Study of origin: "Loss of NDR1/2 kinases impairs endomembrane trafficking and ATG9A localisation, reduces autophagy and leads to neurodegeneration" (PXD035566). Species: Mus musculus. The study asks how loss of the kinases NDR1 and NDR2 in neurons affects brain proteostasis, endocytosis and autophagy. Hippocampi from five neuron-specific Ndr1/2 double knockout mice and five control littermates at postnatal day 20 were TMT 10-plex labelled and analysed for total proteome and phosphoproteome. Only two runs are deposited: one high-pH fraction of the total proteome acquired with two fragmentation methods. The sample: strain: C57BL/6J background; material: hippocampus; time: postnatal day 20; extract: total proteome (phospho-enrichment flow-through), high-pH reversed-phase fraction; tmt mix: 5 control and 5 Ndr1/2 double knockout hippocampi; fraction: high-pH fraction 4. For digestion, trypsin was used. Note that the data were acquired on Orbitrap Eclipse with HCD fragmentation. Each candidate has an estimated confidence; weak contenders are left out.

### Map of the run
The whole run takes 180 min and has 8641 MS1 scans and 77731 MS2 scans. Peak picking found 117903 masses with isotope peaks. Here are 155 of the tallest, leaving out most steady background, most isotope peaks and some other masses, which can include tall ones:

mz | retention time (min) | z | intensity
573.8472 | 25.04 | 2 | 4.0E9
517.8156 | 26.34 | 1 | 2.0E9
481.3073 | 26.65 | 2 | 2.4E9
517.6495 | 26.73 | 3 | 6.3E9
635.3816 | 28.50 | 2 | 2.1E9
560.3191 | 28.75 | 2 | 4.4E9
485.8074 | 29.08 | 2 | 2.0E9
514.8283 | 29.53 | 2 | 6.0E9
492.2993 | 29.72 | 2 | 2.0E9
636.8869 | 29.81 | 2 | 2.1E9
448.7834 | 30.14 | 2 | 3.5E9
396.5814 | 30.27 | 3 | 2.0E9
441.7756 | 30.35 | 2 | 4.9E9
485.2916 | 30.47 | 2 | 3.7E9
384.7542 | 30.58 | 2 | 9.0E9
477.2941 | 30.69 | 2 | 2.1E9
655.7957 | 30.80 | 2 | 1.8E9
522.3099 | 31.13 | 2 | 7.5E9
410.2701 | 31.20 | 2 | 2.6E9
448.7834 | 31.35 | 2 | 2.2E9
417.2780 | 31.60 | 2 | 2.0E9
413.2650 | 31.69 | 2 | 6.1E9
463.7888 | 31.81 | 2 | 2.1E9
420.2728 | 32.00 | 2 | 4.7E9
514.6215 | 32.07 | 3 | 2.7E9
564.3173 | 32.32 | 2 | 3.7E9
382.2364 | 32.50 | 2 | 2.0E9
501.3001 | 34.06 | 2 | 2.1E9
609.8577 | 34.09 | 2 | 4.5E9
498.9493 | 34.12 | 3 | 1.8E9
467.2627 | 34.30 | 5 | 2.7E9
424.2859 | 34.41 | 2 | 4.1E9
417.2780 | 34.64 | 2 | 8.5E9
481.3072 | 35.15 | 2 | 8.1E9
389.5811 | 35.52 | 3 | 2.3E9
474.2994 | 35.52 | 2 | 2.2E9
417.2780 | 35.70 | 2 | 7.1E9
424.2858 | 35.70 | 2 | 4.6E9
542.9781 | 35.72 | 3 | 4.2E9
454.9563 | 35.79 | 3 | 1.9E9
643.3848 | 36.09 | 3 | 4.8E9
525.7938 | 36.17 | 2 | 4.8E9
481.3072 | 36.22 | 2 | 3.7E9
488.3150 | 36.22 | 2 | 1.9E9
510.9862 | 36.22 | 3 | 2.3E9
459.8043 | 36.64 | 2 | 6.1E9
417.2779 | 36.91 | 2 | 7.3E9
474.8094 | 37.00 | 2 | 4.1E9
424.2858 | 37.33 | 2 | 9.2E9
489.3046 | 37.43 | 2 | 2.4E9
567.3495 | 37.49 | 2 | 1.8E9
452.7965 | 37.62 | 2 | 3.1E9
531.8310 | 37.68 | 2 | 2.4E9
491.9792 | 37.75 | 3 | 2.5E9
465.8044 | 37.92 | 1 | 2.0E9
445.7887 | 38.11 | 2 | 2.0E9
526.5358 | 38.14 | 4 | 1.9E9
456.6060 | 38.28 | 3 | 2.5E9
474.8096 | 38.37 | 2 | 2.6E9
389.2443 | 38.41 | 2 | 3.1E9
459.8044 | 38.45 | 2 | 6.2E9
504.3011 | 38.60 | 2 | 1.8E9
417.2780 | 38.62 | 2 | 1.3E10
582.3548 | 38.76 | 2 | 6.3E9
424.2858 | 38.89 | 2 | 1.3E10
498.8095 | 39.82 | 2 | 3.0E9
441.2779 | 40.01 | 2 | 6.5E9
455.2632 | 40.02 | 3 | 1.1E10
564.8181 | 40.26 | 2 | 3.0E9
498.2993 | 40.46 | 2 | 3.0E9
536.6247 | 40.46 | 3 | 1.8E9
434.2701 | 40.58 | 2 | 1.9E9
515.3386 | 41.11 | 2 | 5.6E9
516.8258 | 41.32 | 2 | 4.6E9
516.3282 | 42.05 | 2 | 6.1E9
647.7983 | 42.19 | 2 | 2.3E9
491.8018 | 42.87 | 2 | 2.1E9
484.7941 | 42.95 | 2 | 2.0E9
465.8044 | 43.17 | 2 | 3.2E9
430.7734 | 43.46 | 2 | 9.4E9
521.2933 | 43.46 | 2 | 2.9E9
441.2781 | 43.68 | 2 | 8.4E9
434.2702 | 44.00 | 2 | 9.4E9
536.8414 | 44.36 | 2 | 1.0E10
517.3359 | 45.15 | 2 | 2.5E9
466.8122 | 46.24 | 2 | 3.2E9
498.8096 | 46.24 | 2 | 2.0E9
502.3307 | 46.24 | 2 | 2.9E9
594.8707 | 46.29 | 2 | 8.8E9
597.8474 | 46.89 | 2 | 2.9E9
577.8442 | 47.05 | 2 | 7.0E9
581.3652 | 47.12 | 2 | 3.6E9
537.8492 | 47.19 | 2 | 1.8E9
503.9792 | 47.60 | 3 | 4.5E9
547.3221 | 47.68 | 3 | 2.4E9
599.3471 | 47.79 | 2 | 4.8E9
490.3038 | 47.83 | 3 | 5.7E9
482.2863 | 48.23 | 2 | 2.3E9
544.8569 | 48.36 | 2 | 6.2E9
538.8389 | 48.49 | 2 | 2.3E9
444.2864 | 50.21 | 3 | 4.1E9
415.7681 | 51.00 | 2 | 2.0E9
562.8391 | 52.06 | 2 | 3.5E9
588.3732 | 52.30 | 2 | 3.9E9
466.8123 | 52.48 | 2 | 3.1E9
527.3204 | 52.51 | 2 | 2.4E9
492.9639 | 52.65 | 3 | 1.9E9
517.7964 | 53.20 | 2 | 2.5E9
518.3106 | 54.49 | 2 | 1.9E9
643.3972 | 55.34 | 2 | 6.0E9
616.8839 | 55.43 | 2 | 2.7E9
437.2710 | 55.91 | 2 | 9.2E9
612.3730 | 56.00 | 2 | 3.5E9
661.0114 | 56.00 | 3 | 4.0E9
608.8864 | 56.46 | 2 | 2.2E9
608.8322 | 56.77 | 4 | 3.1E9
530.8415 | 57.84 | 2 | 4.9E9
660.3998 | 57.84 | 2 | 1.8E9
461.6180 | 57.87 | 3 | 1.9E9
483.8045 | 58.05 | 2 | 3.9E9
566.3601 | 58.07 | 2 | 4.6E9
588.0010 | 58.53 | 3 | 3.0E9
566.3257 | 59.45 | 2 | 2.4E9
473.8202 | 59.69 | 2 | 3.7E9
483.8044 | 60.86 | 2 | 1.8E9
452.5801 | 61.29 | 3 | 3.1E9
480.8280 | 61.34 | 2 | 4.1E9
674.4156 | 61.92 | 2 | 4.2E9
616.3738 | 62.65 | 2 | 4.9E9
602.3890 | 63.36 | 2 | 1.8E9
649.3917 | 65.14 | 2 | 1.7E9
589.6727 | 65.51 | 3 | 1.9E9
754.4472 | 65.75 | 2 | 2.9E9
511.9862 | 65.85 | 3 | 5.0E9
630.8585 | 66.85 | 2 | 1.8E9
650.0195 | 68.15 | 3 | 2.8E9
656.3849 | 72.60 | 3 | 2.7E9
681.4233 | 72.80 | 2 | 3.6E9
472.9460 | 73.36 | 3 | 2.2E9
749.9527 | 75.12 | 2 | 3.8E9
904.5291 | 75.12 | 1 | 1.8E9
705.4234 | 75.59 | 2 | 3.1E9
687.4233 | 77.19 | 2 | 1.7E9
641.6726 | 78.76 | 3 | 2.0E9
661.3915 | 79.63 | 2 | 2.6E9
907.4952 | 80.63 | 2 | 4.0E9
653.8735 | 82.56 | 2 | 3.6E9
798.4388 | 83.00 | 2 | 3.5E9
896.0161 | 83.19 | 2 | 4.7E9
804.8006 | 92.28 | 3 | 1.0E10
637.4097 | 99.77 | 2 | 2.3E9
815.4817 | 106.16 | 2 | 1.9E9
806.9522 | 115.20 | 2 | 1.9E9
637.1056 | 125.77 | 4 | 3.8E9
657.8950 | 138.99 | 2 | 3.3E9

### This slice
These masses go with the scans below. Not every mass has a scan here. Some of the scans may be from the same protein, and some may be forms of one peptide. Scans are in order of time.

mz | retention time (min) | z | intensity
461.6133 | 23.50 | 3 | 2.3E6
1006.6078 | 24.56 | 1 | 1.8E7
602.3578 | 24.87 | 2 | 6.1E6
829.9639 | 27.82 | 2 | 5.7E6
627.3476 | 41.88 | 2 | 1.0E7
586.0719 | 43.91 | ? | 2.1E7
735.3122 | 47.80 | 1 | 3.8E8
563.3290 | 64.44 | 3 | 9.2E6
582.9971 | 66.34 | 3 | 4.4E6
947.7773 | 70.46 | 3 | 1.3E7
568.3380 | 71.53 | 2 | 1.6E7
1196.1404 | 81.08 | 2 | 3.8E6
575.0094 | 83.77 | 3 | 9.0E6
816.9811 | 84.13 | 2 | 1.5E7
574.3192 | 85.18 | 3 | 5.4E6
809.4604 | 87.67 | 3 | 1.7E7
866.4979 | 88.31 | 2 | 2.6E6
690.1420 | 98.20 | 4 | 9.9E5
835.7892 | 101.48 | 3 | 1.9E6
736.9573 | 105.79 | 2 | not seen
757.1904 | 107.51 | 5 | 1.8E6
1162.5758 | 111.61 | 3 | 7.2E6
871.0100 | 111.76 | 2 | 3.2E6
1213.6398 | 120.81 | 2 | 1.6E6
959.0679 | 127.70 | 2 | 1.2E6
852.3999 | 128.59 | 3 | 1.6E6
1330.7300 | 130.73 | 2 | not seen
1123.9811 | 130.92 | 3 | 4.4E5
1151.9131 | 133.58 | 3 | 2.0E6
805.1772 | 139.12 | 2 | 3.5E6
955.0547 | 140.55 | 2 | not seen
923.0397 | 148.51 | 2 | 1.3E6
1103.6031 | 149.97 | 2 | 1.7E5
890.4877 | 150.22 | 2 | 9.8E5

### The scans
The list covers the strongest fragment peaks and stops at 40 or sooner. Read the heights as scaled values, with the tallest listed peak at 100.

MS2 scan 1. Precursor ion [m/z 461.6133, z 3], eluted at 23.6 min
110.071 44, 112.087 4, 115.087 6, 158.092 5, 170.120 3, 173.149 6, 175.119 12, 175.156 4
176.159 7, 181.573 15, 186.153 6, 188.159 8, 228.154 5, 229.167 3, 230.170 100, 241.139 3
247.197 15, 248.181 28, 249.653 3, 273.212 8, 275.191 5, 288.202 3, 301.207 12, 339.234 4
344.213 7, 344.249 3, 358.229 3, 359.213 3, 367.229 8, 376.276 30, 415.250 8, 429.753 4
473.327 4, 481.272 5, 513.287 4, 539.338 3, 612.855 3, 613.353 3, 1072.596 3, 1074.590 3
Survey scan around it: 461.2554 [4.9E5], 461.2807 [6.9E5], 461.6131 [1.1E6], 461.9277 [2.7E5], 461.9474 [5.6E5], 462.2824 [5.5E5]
Call: [TMT6plex]-HNQELRK[TMT6plex] 85%
From: Myomegalin (Pde4dip, Q80YT7)
Fragment matches:
ion	m/z
imm H	110.07
imm R-NH3	112.09
intact tag	230.17
b2++	241.14
a1	339.23
b1	367.23
y1	376.28
b2	481.27

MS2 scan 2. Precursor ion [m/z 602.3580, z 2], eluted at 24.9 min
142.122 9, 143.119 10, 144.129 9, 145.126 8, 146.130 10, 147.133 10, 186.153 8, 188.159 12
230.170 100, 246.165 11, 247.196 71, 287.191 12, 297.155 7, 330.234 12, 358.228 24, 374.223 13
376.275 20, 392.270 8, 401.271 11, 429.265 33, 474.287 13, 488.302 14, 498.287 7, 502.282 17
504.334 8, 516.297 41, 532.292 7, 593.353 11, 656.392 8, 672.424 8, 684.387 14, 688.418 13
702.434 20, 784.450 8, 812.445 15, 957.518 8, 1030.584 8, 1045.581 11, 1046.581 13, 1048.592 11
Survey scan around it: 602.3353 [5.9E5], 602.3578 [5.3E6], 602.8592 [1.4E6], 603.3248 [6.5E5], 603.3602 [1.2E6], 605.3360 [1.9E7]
Call: [TMT6plex]-SGQPTQK[TMT6plex] 95%
From: NAD(P)H pyrophosphatase NUDT13, mitochondrial (Nudt13, Q8JZU0)
Fragment matches:
ion	m/z
intact tag	230.17
b2	374.22
y1	376.28
a3	474.29
b3	502.28
y2	504.33
precursor-H2O++	593.35
y4	702.43

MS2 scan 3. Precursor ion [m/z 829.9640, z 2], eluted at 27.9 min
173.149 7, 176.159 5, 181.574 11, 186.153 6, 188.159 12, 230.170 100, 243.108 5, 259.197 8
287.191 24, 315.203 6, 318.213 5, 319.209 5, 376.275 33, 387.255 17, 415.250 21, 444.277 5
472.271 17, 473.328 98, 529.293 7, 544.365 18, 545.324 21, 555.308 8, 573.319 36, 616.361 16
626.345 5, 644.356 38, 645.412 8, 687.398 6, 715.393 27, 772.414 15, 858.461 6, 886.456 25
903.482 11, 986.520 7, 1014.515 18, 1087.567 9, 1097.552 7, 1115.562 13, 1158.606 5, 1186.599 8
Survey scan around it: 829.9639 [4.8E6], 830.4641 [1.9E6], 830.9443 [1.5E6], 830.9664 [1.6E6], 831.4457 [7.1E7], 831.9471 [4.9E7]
Call: [TMT6plex]-GQGTAAGNQTAPK[TMT6plex] 99%
From: FK506-binding protein 15 (Fkbp15, Q6P9Q6)
Fragment matches:
ion	m/z
intact tag	230.17
internal-NQ	243.11
a1	259.20
b1	287.19
y1	376.28
a2	387.26
b2	415.25
a3	444.28
b3	472.27
y2	473.33
y3	544.37
a4	545.32
b4-H2O	555.31
b4	573.32
a5	616.36
b5-H2O	626.35
b5	644.36
y4	645.41
a6	687.40
b6	715.39
b7	772.41
a8	858.46
b8	886.46
a9	986.52
b9	1014.52
a10	1087.57
b10-H2O	1097.55
b10	1115.56
a11	1158.61
b11	1186.60

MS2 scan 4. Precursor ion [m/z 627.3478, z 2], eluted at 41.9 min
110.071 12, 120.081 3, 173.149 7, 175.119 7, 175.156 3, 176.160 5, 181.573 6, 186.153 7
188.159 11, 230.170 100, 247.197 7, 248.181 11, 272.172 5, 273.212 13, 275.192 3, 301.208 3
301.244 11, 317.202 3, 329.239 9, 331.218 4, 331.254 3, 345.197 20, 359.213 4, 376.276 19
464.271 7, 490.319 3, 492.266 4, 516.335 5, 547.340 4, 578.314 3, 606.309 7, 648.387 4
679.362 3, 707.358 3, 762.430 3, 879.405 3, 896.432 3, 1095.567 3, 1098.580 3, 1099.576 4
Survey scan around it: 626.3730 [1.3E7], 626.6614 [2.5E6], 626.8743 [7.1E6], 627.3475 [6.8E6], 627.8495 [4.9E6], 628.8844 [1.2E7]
Call: [TMT6plex]-DFNTGNK[TMT6plex] 99%
From: Sentrin-specific protease 7 (Senp7, Q8BUH8)
Fragment matches:
ion	m/z
imm F	120.08
intact tag	230.17
a1	317.20
b1	345.20
y1	376.28
a2	464.27
y2	490.32
b2	492.27
y3	547.34
a3	578.31
b3	606.31
y4	648.39
a4	679.36
b4	707.36
y5	762.43

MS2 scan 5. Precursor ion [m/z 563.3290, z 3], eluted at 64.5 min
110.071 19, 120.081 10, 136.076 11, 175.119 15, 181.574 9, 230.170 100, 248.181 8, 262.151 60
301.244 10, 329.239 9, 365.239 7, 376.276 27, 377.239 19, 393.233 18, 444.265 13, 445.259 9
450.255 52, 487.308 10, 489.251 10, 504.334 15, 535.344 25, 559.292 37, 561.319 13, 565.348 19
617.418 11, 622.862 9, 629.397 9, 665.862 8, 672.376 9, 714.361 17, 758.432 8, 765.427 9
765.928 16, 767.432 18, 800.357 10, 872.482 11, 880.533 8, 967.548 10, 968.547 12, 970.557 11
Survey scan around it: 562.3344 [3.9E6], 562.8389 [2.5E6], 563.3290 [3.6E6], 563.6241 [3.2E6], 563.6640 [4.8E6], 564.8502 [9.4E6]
Call: [TMT6plex]-VDDLNREIQK[TMT6plex] 99%
From: Formin-binding protein 1 (Fnbp1, Q80TY0)
Fragment matches:
ion	m/z
intact tag	230.17
a1	301.24
b1	329.24
y1	376.28
b2	444.27
y2-NH3	487.31
y2	504.33
b3	559.29
y7++	565.35
y3	617.42
y8++	622.86
b4	672.38

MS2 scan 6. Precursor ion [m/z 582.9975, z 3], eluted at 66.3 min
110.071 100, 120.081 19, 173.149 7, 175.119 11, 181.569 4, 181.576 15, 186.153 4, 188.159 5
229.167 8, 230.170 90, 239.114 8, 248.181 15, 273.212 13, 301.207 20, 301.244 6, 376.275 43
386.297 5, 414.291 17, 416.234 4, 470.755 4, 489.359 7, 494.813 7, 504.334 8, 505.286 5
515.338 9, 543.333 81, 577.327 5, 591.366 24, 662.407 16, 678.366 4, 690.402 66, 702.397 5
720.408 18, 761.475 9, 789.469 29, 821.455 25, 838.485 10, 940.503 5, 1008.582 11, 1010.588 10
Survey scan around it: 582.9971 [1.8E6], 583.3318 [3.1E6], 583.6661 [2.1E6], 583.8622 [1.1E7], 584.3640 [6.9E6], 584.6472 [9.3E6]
Call: [TMT6plex]-ALEFVHTESQK[TMT6plex] 99%
From: Golgb1 protein (Golgb1, B2RWW2)
Fragment matches:
ion	m/z
imm H	110.07
imm F	120.08
intact tag	230.17
internal-HT	239.11
a1	273.21
b1	301.21
y1	376.28
a2	386.30
b2	414.29
y6-H2O++	470.76
y2	504.33
b7-H2O++	505.29
a3	515.34
b3	543.33
precursor-NH3+++	577.33
y3	591.37
a4	662.41
b4	690.40
y4-H2O	702.40
y4	720.41
a5	761.48
b5	789.47
y5	821.46
y6-H2O	940.50

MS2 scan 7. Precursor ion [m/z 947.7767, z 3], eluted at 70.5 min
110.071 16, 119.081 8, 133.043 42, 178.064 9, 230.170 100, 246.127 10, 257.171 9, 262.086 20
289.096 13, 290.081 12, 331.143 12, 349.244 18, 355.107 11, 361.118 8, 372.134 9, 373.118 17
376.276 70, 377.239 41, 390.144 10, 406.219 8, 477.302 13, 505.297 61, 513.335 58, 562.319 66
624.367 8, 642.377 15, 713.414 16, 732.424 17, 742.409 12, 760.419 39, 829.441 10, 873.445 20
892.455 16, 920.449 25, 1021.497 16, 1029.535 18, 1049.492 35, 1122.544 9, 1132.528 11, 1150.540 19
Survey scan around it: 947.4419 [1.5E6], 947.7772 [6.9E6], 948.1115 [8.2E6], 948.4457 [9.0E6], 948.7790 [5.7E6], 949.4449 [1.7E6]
Call: [TMT6plex]-FQGPTC[Carbamidomethyl]ETC[Carbamidomethyl]QTC[Carbamidomethyl]LGVC[Carbamidomethyl]AEHK[TMT6plex] 99%
From: Integrin beta-1 (Itgb1, P09055)
Fragment matches:
ion	m/z
imm H	110.07
imm C(cam)	133.04
intact tag	230.17
y2++	257.17
internal-TC[Carbamidomethyl]	262.09
internal-C[Carbamidomethyl]Q	289.10
internal-C[Carbamidomethyl]E	290.08
internal-C[Carbamidomethyl]LG	331.14
a1	349.24
internal-C[Carbamidomethyl]AE	361.12
internal-TC[Carbamidomethyl]Q-H2O	372.13
y1	376.28
b1	377.24
internal-TC[Carbamidomethyl]Q	390.14
a2	477.30
b2	505.30
y2	513.34
b3	562.32
y3-H2O	624.37
y3	642.38
y4	713.41
a5	732.42
b5-H2O	742.41
b5	760.42
y5	873.45
a6	892.46
b6	920.45
a7	1021.50
y7	1029.54
b7	1049.49
a8	1122.54
b8-H2O	1132.53
b8	1150.54

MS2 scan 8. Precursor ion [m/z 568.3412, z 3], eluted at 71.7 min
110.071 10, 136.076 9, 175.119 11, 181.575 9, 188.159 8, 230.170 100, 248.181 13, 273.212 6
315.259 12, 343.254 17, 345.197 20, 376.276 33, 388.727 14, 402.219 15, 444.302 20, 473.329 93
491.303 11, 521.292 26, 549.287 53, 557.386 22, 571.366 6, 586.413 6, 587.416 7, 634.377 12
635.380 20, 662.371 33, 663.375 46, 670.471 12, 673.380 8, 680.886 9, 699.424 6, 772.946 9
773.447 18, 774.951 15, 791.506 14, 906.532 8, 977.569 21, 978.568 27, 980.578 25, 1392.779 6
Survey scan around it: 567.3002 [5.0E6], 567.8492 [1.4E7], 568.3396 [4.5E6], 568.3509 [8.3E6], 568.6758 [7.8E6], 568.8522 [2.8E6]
Call: [TMT6plex]-LTILQEERDK[TMT6plex] 99%
From: Golgb1 protein (Golgb1, B2RWW2)
Fragment matches:
ion	m/z
intact tag	230.17
a1	315.26
b1	343.25
y1	376.28
y4++	388.73
b2	444.30
y2	491.30
b3	557.39
b4	670.47
y9++	680.89

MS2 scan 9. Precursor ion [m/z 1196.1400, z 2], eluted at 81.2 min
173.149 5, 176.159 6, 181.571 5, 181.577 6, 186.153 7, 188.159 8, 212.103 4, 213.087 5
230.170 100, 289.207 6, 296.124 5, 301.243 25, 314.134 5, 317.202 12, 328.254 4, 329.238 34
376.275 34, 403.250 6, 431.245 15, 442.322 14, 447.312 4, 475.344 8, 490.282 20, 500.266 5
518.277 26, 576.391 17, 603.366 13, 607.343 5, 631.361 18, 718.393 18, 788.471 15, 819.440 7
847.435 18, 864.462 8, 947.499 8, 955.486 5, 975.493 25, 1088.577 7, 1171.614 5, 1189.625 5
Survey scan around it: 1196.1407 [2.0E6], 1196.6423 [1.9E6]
Call: [TMT6plex]-SNSLSEQLTVNSNPDTVK[TMT6plex] 99%
From: FK506-binding protein 15 (Fkbp15, Q6P9Q6)
Fragment matches:
ion	m/z
internal-NP	212.10
internal-PD	213.09
intact tag	230.17
a1	289.21
internal-PDT-H2O	296.12
internal-PDT	314.13
b1	317.20
y1	376.28
a2	403.25
b2	431.25
y2	475.34
a3	490.28
b3-H2O	500.27
b3	518.28
y3	576.39
a4	603.37
b4	631.36
b5	718.39
y5	788.47
a6	819.44
b6	847.44
a7	947.50
b7	975.49
b8	1088.58
b9-H2O	1171.61
b9	1189.63

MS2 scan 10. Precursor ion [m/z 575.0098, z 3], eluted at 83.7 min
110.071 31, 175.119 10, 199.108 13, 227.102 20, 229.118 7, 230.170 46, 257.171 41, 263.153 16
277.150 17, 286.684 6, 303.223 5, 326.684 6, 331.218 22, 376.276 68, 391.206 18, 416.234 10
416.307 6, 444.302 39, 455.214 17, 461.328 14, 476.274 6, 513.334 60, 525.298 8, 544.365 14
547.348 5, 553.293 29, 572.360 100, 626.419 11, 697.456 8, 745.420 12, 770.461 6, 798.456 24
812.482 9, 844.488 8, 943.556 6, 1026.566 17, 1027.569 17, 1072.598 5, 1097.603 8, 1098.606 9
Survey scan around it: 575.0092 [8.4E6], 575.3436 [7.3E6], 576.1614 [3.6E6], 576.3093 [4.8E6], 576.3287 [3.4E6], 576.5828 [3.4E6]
Call: [TMT6plex]-TLQPELDALHK[TMT6plex] 99%
From: Golgb1 protein (Golgb1, B2RWW2)
Fragment matches:
ion	m/z
imm H	110.07
internal-PE-CO	199.11
internal-PE	227.10
internal-LD	229.12
intact tag	230.17
y2++	257.17
a1	303.22
b1	331.22
y1	376.28
a2	416.31
b2	444.30
internal-PELD	455.21
y2	513.33
a3	544.37
b3	572.36
y3	626.42
y4	697.46
a5	770.46
b5	798.46
y5	812.48
b7	1026.57
b7 isotope	1027.57
b8	1097.60
b8 isotope	1098.61
Likely interfering peptide: [TMT6plex]-EGHVEVVSELLQR/3 at m/z 575.32, with y1 175.12, b2 416.23, b3 553.29, y6 745.42, y7 844.49, y8 943.56, y9 1072.60

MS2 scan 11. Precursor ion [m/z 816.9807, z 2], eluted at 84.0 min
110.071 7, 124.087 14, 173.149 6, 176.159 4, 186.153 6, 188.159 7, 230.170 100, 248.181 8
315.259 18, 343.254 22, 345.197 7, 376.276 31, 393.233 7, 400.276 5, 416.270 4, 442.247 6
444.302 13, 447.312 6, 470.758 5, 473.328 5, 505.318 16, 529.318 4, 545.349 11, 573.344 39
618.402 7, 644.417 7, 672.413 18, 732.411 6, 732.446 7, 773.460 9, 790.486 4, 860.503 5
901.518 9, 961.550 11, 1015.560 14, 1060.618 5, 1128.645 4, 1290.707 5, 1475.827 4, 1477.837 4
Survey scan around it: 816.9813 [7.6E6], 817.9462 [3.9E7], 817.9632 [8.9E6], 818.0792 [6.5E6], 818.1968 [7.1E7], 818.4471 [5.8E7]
Call: [TMT6plex]-LTEVTQNIEK[TMT6plex] 99%
From: Formin-binding protein 1 (Fnbp1, Q80TY0)
Fragment matches:
ion	m/z
intact tag	230.17
a1	315.26
b1	343.25
y1	376.28
b2	444.30
y2	505.32
a3	545.35
b3	573.34
y3	618.40
a4	644.42
b4	672.41
y4	732.45
b5	773.46
y5	860.50
b6	901.52
y6	961.55
b7	1015.56
y7	1060.62
b8	1128.65
y9	1290.71

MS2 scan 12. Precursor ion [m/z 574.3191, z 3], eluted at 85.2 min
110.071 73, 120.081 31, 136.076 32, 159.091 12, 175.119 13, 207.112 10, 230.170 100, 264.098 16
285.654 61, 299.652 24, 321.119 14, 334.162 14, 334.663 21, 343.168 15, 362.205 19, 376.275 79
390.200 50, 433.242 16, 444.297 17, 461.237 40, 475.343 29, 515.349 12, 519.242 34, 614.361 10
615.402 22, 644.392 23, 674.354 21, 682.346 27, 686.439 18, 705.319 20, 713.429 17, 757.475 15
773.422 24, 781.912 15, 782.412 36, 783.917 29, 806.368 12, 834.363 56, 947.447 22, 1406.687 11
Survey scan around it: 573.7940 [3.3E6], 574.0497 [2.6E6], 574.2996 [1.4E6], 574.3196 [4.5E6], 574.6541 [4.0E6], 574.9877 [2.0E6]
Call: [TMT6plex]-C[Carbamidomethyl]EWELLERK[TMT6plex] 99%
From: von Willebrand factor A domain-containing protein 5A (Vwa5a, Q99KC8)
Fragment matches:
ion	m/z
imm W	159.09
intact tag	230.17
a1	362.21
y1	376.28
b1	390.20
y5++	444.30
y2-NH3	515.35
b2	519.24
y3-NH3	644.39
b3	705.32
y4-NH3	757.48
a4	806.37
b4	834.36
b5	947.45
Likely interfering peptide: [TMT6plex]-LDDTVHVVIATPGR/3 at m/z 574.66, with y1 175.12, y6 614.36, b4 674.35, y7 713.43, b5 773.42

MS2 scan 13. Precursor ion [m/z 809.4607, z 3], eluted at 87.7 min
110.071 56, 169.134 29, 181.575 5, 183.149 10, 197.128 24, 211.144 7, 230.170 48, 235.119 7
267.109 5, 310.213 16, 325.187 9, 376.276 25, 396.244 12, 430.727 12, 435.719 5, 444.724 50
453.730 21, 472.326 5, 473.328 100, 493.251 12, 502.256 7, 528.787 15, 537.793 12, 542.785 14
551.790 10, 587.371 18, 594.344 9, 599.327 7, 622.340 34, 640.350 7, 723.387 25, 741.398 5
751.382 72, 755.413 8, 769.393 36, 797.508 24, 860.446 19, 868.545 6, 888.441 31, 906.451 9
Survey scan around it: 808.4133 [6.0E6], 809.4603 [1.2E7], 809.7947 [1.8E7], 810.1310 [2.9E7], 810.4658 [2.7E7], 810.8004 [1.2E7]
Call: unassigned

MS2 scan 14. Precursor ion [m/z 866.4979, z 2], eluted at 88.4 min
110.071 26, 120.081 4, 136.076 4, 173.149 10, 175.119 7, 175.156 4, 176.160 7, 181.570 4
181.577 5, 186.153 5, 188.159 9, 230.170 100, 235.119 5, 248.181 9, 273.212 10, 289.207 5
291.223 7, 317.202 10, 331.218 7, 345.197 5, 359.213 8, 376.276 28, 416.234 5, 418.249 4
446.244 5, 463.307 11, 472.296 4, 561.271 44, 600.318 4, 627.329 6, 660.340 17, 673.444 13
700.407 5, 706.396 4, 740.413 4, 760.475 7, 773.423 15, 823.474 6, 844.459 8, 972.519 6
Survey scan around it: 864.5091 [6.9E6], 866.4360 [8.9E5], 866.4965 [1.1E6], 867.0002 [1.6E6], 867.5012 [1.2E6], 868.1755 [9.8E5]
Call: [TMT6plex]-SEDVLAQSPLSK[TMT6plex] 99%
From: Sentrin-specific protease 7 (Senp7, Q8BUH8)
Fragment matches:
ion	m/z
intact tag	230.17
a1	289.21
b1	317.20
y1	376.28
a2	418.25
b2	446.24
y2	463.31
b3	561.27
b4	660.34
y4	673.44
y5	760.48
b5	773.42
b6	844.46
b7	972.52

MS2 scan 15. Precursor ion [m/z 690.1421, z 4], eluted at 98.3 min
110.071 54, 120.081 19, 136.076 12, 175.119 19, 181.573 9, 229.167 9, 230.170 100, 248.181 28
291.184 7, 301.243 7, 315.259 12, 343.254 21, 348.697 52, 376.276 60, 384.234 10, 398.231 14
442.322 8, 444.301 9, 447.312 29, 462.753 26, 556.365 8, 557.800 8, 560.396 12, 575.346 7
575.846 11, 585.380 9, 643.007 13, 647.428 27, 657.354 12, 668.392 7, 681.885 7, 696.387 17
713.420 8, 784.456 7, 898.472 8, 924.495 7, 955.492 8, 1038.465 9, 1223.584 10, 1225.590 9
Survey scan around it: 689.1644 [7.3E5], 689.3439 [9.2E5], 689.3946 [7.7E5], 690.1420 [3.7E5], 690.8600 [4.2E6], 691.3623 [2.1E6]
Call: [TMT6plex]-LLEEERDQRLTAENALSLAK[TMT6plex] 90%
From: Golgb1 protein (Golgb1, B2RWW2)
Fragment matches:
ion	m/z
intact tag	230.17
a1	315.26
b1	343.25
y1	376.28
y2	447.31
b7++	557.80
y3	560.40
b3	585.38
b14+++	643.01
y4	647.43
b13-NH3++	898.47
b14-NH3++	955.49

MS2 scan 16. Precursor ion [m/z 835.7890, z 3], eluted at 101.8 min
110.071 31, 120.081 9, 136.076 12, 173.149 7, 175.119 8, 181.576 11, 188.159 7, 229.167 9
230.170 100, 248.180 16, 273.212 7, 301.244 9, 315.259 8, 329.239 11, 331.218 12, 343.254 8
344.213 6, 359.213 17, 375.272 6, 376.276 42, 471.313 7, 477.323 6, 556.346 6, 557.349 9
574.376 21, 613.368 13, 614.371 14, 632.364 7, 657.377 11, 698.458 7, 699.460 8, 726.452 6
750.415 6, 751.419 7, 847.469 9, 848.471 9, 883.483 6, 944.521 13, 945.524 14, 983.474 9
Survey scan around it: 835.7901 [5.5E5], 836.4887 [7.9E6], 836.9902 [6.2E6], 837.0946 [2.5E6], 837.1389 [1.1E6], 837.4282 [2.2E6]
Call: [TMT6plex]-LQADLSELREASEQTQTK[TMT6plex] 90%
From: FK506-binding protein 15 (Fkbp15, Q6P9Q6)
Fragment matches:
ion	m/z
intact tag	230.17
a1	315.26
b1	343.25
y1	376.28
b2	471.31
y2	477.32
b4	657.38
y11-H2O++	751.42
y6-H2O	945.52

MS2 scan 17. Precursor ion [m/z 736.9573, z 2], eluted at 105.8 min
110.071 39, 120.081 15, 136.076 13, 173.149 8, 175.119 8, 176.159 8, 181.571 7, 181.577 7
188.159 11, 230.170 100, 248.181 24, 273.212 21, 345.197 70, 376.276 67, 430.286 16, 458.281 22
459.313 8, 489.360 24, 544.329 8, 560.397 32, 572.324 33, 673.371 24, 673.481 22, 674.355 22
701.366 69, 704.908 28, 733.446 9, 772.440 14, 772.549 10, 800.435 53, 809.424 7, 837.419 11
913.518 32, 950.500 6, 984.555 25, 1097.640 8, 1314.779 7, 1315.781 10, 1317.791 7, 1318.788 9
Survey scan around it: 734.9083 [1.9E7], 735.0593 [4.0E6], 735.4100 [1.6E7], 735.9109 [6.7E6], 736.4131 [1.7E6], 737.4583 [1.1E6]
Call: [TMT6plex]-DLNEVIAIK[TMT6plex] 99%
From: Golgb1 protein (Golgb1, B2RWW2)
Fragment matches:
ion	m/z
intact tag	230.17
b1	345.20
y1	376.28
a2	430.29
b2	458.28
y2	489.36
a3	544.33
y3	560.40
b3	572.32
a4	673.37
y4	673.48
b4	701.37
a5	772.44
y5	772.55
b5	800.44
b6	913.52
b7	984.56
b8	1097.64

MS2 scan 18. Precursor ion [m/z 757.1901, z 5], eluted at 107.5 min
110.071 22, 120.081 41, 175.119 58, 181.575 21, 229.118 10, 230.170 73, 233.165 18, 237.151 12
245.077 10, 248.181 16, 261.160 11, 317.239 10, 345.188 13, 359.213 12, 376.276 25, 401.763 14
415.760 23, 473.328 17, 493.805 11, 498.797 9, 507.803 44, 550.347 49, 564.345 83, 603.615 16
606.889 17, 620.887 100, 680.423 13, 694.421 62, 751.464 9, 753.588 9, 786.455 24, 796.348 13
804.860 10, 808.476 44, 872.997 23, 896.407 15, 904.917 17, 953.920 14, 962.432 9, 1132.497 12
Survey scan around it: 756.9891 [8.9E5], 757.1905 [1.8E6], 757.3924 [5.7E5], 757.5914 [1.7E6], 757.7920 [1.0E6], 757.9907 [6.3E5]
Call: [TMT6plex]-ENK[TMT6plex]PSIIFIDEIDSLC[Carbamidomethyl]GSRSENESEAARR via the M+1 peak 99%
From: Vacuolar protein sorting-associated protein 4B (Vps4b, P46467)
Fragment matches:
ion	m/z
imm F	120.08
y1	175.12
internal-ID	229.12
intact tag	230.17
internal-IF-CO	233.17
y4++	237.15
internal-DE	245.08
internal-IF	261.16
y6++	345.19
b1	359.21
b3++	415.76
b5-H2O++	498.80
b5++	507.80
b6++	564.35
y16+++	603.62
b7++	620.89
b8++	694.42
precursor-NH3^5	753.59
y14-NH3++	796.35
y14++	804.86
b10++	808.48
b11++	873.00
y16-NH3++	896.41
y16++	904.92
y17-NH3++	953.92
y17++	962.43
y20-NH3++	1132.50

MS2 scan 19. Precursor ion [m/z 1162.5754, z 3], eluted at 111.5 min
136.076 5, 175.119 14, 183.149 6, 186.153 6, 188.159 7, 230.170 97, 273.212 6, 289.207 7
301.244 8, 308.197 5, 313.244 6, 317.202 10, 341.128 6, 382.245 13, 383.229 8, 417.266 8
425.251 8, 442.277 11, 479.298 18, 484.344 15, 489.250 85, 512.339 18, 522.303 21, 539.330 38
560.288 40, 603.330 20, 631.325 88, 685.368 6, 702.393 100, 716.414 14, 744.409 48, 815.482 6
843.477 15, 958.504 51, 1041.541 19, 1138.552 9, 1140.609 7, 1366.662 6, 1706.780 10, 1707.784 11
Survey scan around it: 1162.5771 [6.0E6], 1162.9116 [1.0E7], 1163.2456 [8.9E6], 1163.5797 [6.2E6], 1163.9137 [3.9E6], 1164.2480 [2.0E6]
Call: [TMT6plex]-SGDAAIVDM[Oxidation]VPGK[TMT6plex]PM[Oxidation]C[Carbamidomethyl]VESFSDYPPLGR 90%
From: Elongation factor 1-alpha 1 (Eef1a1, P10126)
Fragment matches:
ion	m/z
imm Y	136.08
y1	175.12
intact tag	230.17
a1	289.21
internal-PPL	308.20
b1	317.20
y4-NH3	425.25
y4	442.28
b3	489.25
internal-PGK[TMT6plex]	512.34
y5-NH3	522.30
y5	539.33
b4	560.29
a5	603.33
b5	631.33
y6-NH3	685.37
y6	702.39
a6	716.41
b6	744.41
a7	815.48
b7	843.48
b8	958.50
b9-CH4SO	1041.54
y10	1138.55
b10-CH4SO	1140.61
y12	1366.66
y15-CH4SO	1706.78
y15-CH4SO isotope	1707.78

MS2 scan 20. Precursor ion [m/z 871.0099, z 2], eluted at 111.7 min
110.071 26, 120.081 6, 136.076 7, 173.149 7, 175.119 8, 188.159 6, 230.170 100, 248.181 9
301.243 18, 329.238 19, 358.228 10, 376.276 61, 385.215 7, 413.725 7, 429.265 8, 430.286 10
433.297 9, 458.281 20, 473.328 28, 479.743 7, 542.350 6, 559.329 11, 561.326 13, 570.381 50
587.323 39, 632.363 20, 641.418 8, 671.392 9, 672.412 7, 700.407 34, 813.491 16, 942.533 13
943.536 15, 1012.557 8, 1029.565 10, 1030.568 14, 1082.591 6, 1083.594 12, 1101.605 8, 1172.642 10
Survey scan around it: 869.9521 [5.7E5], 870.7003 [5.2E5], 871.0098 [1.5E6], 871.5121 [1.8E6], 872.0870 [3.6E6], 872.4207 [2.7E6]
Call: [TMT6plex]-VEELIESAAPPK[TMT6plex] 99%
From: Protein ARK2N (Ark2n, Q8BH50)
Fragment matches:
ion	m/z
intact tag	230.17
a1	301.24
b1	329.24
y1	376.28
a2	430.29
b2	458.28
y2	473.33
a3	559.33
y3	570.38
b3	587.32
y4	641.42
a4	672.41
b4	700.41
b5	813.49
b6	942.53
b7	1029.57
b8-H2O	1082.59

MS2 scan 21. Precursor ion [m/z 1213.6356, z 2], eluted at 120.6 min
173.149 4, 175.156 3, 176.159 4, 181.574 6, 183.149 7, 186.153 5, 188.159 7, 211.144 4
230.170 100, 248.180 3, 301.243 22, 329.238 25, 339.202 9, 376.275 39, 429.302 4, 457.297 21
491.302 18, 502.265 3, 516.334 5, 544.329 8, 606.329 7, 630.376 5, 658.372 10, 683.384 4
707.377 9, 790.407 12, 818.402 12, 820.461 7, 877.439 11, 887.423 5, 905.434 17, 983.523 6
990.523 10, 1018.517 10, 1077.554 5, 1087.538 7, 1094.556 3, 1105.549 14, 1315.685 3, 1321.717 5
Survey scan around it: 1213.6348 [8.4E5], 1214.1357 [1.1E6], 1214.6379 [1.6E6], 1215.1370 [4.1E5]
Call: [TMT6plex]-VQSNC[Carbamidomethyl]SLSPIQYLTDDK[TMT6plex] 99%
From: von Willebrand factor A domain-containing protein 5A (Vwa5a, Q99KC8)
Fragment matches:
ion	m/z
internal-PI-CO	183.15
internal-PI	211.14
intact tag	230.17
a1	301.24
b1	329.24
internal-PIQ	339.20
y1	376.28
a2	429.30
b2	457.30
y2	491.30
internal-PIQY	502.27
a3	516.33
b3	544.33
y3	606.33
a4	630.38
b4	658.37
y4	707.38
a5	790.41
b5	818.40
y5	820.46
a6	877.44
b6-H2O	887.42
b6	905.43
y6	983.52
a7	990.52
b7	1018.52
a8	1077.55
b8-H2O	1087.54
y7-NH3	1094.56
b8	1105.55
b10	1315.69
y9	1321.72

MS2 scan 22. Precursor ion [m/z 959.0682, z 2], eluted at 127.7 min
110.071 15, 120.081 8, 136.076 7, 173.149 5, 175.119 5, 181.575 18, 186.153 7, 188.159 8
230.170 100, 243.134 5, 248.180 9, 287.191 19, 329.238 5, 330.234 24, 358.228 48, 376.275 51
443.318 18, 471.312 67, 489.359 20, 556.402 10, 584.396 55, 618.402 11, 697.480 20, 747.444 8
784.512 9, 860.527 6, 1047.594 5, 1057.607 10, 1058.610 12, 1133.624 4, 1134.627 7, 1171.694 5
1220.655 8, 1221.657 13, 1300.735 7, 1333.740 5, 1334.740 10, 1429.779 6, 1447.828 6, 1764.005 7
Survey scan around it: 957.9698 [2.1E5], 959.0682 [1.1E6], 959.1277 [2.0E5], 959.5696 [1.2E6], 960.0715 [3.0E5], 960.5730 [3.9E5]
Call: [TMT6plex]-GALLLSSGELEELK[TMT6plex] 99%
From: Golgb1 protein (Golgb1, B2RWW2)
Fragment matches:
ion	m/z
intact tag	230.17
internal-EL	243.13
b1	287.19
a2	330.23
b2	358.23
y1	376.28
a3	443.32
b3	471.31
y2	489.36
a4	556.40
b4	584.40
y3	618.40
b5	697.48
y4	747.44
b6	784.51
y5	860.53
b9	1057.61
b9 isotope	1058.61
y8	1133.62
y9	1220.66
y10	1333.74

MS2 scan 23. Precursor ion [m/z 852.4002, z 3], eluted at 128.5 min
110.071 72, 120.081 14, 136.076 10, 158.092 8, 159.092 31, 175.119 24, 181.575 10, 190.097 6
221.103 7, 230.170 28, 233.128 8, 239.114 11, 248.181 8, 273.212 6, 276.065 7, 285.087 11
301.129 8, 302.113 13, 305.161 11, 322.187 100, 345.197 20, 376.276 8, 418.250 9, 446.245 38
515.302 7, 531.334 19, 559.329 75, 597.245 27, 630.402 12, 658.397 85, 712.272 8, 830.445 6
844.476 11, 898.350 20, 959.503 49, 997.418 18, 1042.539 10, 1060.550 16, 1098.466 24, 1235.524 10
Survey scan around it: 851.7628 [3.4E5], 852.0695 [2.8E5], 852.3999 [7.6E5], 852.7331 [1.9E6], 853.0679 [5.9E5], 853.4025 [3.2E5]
Call: [TMT6plex]-DTLVWDTPYHTVWDC[Carbamidomethyl]DFR 99%
From: Acetyl-coenzyme A synthetase 2-like, mitochondrial (Acss1, Q99NB1)
Fragment matches:
ion	m/z
imm H	110.07
imm F	120.08
imm Y	136.08
y1-NH3	158.09
imm W	159.09
y1	175.12
internal-HT-H2O	221.10
intact tag	230.17
internal-HT	239.11
internal-DC[Carbamidomethyl]	276.07
internal-YH	301.13
internal-WD	302.11
y2-NH3	305.16
y2	322.19
b1	345.20
a2	418.25
b2	446.25
a3	531.33
b3	559.33
y4	597.25
a4	630.40
b4	658.40
y5	712.27
b5	844.48
y6	898.35
b6	959.50
y7	997.42
b7-H2O	1042.54
b7	1060.55
y8	1098.47
y9	1235.52

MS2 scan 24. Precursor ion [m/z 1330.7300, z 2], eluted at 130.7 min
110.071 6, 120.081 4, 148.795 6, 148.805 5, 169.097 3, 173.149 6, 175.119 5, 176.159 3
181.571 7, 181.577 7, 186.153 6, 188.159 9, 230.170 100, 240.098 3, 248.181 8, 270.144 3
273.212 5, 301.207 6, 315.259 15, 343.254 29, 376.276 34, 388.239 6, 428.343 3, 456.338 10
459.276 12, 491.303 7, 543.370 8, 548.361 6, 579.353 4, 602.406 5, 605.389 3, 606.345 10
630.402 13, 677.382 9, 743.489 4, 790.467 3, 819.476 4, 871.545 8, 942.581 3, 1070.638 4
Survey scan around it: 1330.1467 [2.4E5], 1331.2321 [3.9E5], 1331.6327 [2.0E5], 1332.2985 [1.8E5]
Call: [TMT6plex]-LISSLQAQLDQSEQASQLDK[TMT6plex] 99%
From: Golgb1 protein (Golgb1, B2RWW2)
Fragment matches:
ion	m/z
intact tag	230.17
a1	315.26
b1	343.25
y1	376.28
a2	428.34
b2	456.34
y2	491.30
b3	543.37
a4	602.41
b4	630.40
b5	743.49
y5	819.48
b6	871.55
b7	942.58
b8	1070.64

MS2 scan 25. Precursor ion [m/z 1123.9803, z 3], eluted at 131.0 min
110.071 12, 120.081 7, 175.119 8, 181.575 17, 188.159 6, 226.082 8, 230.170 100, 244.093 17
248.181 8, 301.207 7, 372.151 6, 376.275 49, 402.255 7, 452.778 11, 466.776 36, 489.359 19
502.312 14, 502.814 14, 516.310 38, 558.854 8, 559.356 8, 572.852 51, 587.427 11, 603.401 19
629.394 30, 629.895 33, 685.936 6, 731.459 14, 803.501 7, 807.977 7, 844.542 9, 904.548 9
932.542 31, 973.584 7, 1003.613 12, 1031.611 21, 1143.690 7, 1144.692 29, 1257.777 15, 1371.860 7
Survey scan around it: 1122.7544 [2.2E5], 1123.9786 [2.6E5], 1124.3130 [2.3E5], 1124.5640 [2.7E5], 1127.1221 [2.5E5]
Call: [TMT6plex]-K[TMT6plex]SEEVLLLQDQINEQGLEIQNLK[TMT6plex] via the M+1 peak 98%
From: Golgb1 protein (Golgb1, B2RWW2)
Fragment matches:
ion	m/z
intact tag	230.17
internal-QD	244.09
internal-QDQ	372.15
y1	376.28
b3++	402.26
b4++	466.78
y2	489.36
b5++	516.31
b6++	572.85
b1	587.43
y3	603.40
b7++	629.39
b7++ isotope	629.90
b8++	685.94
y4	731.46
b3	803.50
y5	844.54
a4	904.55
b4	932.54
y6	973.58
a5	1003.61
b5	1031.61
y8	1143.69
b6	1144.69
b7	1257.78

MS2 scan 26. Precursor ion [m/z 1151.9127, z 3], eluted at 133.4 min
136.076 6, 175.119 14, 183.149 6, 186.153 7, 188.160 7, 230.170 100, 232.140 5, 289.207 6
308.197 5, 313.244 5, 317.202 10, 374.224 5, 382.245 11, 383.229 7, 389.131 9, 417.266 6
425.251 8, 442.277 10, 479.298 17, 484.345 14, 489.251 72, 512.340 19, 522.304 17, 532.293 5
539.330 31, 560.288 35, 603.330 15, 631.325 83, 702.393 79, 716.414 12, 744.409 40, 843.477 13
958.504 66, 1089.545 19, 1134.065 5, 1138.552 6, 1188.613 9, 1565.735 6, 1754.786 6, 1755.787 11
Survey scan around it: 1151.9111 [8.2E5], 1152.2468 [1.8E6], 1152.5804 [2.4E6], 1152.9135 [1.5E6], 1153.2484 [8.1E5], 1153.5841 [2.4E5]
Relative to scan 19, this peptide measures about 31.99 Da lighter. The peaks in common include that scan's b6, b7, b8, y1, y4, y5, y6 and y10.
Call: [TMT6plex]-SGDAAIVDMVPGK[TMT6plex]PMC[Carbamidomethyl]VESFSDYPPLGR 99%
From: Elongation factor 1-alpha 1 (Eef1a1, P10126)
Fragment matches:
ion	m/z
imm Y	136.08
y1	175.12
intact tag	230.17
y2	232.14
a1	289.21
internal-PPL	308.20
b1	317.20
b2	374.22
internal-PMC[Carbamidomethyl]	389.13
y4-NH3	425.25
y4	442.28
b3	489.25
internal-PGK[TMT6plex]	512.34
y5-NH3	522.30
a4	532.29
y5	539.33
b4	560.29
a5	603.33
b5	631.33
y6	702.39
a6	716.41
b6	744.41
b7	843.48
b8	958.50
b9	1089.55
y10	1138.55
b10	1188.61
y15	1754.79
y15 isotope	1755.79

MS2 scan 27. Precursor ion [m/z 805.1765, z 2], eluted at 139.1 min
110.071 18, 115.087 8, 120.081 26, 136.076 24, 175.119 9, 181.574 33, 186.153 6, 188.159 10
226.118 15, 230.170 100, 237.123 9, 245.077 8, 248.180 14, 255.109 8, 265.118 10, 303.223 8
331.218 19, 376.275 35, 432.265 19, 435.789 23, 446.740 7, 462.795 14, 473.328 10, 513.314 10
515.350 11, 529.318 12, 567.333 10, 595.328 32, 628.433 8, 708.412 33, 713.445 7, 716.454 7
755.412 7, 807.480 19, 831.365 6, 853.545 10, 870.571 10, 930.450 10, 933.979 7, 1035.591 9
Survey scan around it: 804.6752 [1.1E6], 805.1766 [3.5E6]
Call: not identified

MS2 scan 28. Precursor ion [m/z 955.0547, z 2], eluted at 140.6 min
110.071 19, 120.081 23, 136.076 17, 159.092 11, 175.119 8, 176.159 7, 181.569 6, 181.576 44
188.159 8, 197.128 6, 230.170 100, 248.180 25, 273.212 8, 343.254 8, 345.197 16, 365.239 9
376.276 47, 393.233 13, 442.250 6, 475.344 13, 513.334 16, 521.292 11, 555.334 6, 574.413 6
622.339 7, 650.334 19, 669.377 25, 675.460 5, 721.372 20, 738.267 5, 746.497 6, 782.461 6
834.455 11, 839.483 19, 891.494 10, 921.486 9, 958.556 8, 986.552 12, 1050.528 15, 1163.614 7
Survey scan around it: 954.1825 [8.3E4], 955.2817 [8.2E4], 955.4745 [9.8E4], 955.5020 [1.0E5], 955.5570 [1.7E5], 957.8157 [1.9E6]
Call: [TMT6plex]-YQEALSELATVVK[TMT6plex] 99%
From: Protein C1orf43 homolog (Q8R092)
Fragment matches:
ion	m/z
imm Y	136.08
intact tag	230.17
a1	365.24
y1	376.28
b1	393.23
y2	475.34
b2	521.29
y3	574.41
a3	622.34
b3	650.33
y4	675.46
b4	721.37
y5	746.50
b5	834.46
b6	921.49
b7	1050.53
b8	1163.61

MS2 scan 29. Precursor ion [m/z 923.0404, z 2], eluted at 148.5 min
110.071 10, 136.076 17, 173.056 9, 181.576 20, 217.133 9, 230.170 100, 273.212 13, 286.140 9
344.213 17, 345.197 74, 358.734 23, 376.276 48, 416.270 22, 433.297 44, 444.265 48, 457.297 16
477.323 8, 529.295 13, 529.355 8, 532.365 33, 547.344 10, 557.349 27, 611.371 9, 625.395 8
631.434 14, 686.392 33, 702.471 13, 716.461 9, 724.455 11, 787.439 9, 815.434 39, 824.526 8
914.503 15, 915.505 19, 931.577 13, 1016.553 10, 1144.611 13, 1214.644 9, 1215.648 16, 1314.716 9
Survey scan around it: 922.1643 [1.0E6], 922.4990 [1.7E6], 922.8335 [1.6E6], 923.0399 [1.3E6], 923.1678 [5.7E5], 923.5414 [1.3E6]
Call: [TMT6plex]-DVIEEVTQAVVGK[TMT6plex] 99%
From: Golgb1 protein (Golgb1, B2RWW2)
Fragment matches:
ion	m/z
intact tag	230.17
b1	345.20
y1	376.28
a2	416.27
y2	433.30
b2	444.27
a3	529.36
y3	532.37
b3	557.35
y4	631.43
b4	686.39
y5	702.47
a5	787.44
b5	815.43
b6	914.50
y7	931.58
b9	1214.64

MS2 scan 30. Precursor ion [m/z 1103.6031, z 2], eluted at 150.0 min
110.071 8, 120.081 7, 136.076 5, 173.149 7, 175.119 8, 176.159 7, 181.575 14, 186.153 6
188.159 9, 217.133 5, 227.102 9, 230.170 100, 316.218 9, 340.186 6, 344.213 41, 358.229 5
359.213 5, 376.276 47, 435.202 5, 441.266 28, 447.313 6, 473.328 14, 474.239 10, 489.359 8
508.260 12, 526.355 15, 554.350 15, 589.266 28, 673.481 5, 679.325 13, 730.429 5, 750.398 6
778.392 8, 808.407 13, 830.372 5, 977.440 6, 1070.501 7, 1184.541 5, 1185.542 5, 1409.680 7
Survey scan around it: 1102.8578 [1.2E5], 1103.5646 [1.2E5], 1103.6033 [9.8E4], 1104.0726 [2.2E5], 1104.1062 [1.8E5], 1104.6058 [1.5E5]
Call: [TMT6plex]-EDDPSGFLQISDALIK[TMT6plex] 99%
From: Tripartite motif-containing protein 67 (Trim67, Q505D9)
Fragment matches:
ion	m/z
imm F	120.08
intact tag	230.17
b1	359.21
y1	376.28
b2	474.24
y2	489.36
b3	589.27
y4	673.48
b6	830.37
b7	977.44
Likely interfering peptide: [TMT6plex]-YDGNVYENLFEWAK[TMT6plex]/2 at m/z 1103.57, with y2 447.31, b2 508.26, b4 679.33, b5 778.39, b7 1070.50, b8 1184.54

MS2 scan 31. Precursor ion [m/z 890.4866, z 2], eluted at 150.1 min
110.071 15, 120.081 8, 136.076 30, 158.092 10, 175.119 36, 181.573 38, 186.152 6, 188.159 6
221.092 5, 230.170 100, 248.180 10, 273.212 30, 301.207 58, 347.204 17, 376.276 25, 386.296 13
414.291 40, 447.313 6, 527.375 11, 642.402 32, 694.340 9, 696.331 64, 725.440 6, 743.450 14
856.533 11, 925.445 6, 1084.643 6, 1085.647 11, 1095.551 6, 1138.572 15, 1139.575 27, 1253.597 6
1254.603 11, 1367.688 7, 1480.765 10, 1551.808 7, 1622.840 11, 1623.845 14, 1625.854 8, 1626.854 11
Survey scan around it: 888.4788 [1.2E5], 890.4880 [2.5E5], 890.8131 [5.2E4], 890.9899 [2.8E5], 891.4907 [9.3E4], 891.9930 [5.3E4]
Call: [TMT6plex]-ALIDTLLDGYETAR 99%
From: Protein C1orf43 homolog (Q8R092)
Fragment matches:
ion	m/z
imm Y	136.08
y1-NH3	158.09
y1	175.12
internal-GY	221.09
intact tag	230.17
a1	273.21
b1	301.21
y3	347.20
a2	386.30
b2	414.29
b3	527.38
b4	642.40
y6	696.33
b5-H2O	725.44
b5	743.45
b6	856.53
b8	1084.64
y10	1138.57
y11	1253.60

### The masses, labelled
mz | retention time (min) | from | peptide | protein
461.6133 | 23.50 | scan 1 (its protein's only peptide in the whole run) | [TMT6plex]-HNQELRK[TMT6plex] | Pde4dip (rests on one peptide)
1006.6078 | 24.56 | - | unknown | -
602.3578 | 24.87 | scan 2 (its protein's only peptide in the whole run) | [TMT6plex]-SGQPTQK[TMT6plex] | Nudt13 (rests on one peptide)
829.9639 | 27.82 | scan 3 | [TMT6plex]-GQGTAAGNQTAPK[TMT6plex] | Fkbp15
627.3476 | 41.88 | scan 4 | [TMT6plex]-DFNTGNK[TMT6plex] | Senp7
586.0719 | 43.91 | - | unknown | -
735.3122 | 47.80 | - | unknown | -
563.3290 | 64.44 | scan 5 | [TMT6plex]-VDDLNREIQK[TMT6plex] | Fnbp1
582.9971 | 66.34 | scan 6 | [TMT6plex]-ALEFVHTESQK[TMT6plex] | Golgb1
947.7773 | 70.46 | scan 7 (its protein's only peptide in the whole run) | [TMT6plex]-FQGPTC[Carbamidomethyl]ETC[Carbamidomethyl]QTC[Carbamidomethyl]LGVC[Carbamidomethyl]AEHK[TMT6plex] | Itgb1 (rests on one peptide)
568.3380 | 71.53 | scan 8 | [TMT6plex]-LTILQEERDK[TMT6plex] | Golgb1
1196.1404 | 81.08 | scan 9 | [TMT6plex]-SNSLSEQLTVNSNPDTVK[TMT6plex] | Fkbp15
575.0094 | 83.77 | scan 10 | [TMT6plex]-TLQPELDALHK[TMT6plex] | Golgb1
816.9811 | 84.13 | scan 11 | [TMT6plex]-LTEVTQNIEK[TMT6plex] | Fnbp1
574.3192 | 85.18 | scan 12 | [TMT6plex]-C[Carbamidomethyl]EWELLERK[TMT6plex] | Vwa5a
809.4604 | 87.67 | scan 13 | unknown | -
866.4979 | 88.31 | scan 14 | [TMT6plex]-SEDVLAQSPLSK[TMT6plex] | Senp7
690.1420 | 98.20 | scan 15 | [TMT6plex]-LLEEERDQRLTAENALSLAK[TMT6plex] | Golgb1
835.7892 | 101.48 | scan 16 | [TMT6plex]-LQADLSELREASEQTQTK[TMT6plex] | Fkbp15
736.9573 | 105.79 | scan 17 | [TMT6plex]-DLNEVIAIK[TMT6plex] | Golgb1
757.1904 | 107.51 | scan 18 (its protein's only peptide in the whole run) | [TMT6plex]-ENK[TMT6plex]PSIIFIDEIDSLC[Carbamidomethyl]GSRSENESEAARR via the M+1 peak | Vps4b (rests on one peptide)
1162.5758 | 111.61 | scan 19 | [TMT6plex]-SGDAAIVDM[Oxidation]VPGK[TMT6plex]PM[Oxidation]C[Carbamidomethyl]VESFSDYPPLGR | Eef1a1
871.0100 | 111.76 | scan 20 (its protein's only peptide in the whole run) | [TMT6plex]-VEELIESAAPPK[TMT6plex] | Ark2n (rests on one peptide)
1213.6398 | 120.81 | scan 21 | [TMT6plex]-VQSNC[Carbamidomethyl]SLSPIQYLTDDK[TMT6plex] | Vwa5a
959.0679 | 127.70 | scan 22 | [TMT6plex]-GALLLSSGELEELK[TMT6plex] | Golgb1
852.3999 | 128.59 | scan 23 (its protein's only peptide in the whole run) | [TMT6plex]-DTLVWDTPYHTVWDC[Carbamidomethyl]DFR | Acss1 (rests on one peptide)
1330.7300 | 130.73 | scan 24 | [TMT6plex]-LISSLQAQLDQSEQASQLDK[TMT6plex] | Golgb1
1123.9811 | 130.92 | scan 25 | [TMT6plex]-K[TMT6plex]SEEVLLLQDQINEQGLEIQNLK[TMT6plex] via the M+1 peak | Golgb1
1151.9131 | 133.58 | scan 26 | [TMT6plex]-SGDAAIVDMVPGK[TMT6plex]PMC[Carbamidomethyl]VESFSDYPPLGR | Eef1a1
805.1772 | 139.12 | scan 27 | unknown | -
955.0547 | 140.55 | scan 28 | [TMT6plex]-YQEALSELATVVK[TMT6plex] | Protein C1orf43 homolog (Q8R092)
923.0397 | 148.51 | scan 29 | [TMT6plex]-DVIEEVTQAVVGK[TMT6plex] | Golgb1
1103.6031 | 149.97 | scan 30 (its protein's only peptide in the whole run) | [TMT6plex]-EDDPSGFLQISDALIK[TMT6plex] | Trim67 (rests on one peptide)
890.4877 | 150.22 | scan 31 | [TMT6plex]-ALIDTLLDGYETAR | Protein C1orf43 homolog (Q8R092)

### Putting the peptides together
- Scans 3, 9 and 16: 3 peptides of FK506-binding protein 15 (Fkbp15, Q6P9Q6). These scans cover residues 50-62, 342-359 and 688-705 of its 1216 residues.
- Scans 4 and 14: 2 peptides of Sentrin-specific protease 7 (Senp7, Q8BUH8). These scans cover residues 40-51 and 258-264 of its 1037 residues.
- Scans 5 and 11: 2 peptides of Formin-binding protein 1 (Fnbp1, Q80TY0). These scans cover residues 417-426 and 457-466 of its 616 residues.
- Scans 6, 8, 10, 15, 17, 22, 24, 25 and 29: 9 peptides of Golgb1 protein (Golgb1, B2RWW2). These scans cover residues 161-180, 493-506, 1324-1346, 1378-1388, 1530-1539, 1772-1784, 2032-2042, 2527-2535 and 3135-3154 of its 3238 residues.
- Scans 12 and 21: 2 peptides of von Willebrand factor A domain-containing protein 5A (Vwa5a, Q99KC8). These scans cover residues 195-211 and 750-758 of its 793 residues.
- Scans 28 and 31: 2 peptides of Protein C1orf43 homolog (Q8R092). These scans cover residues 152-165 and 179-191 of its 253 residues.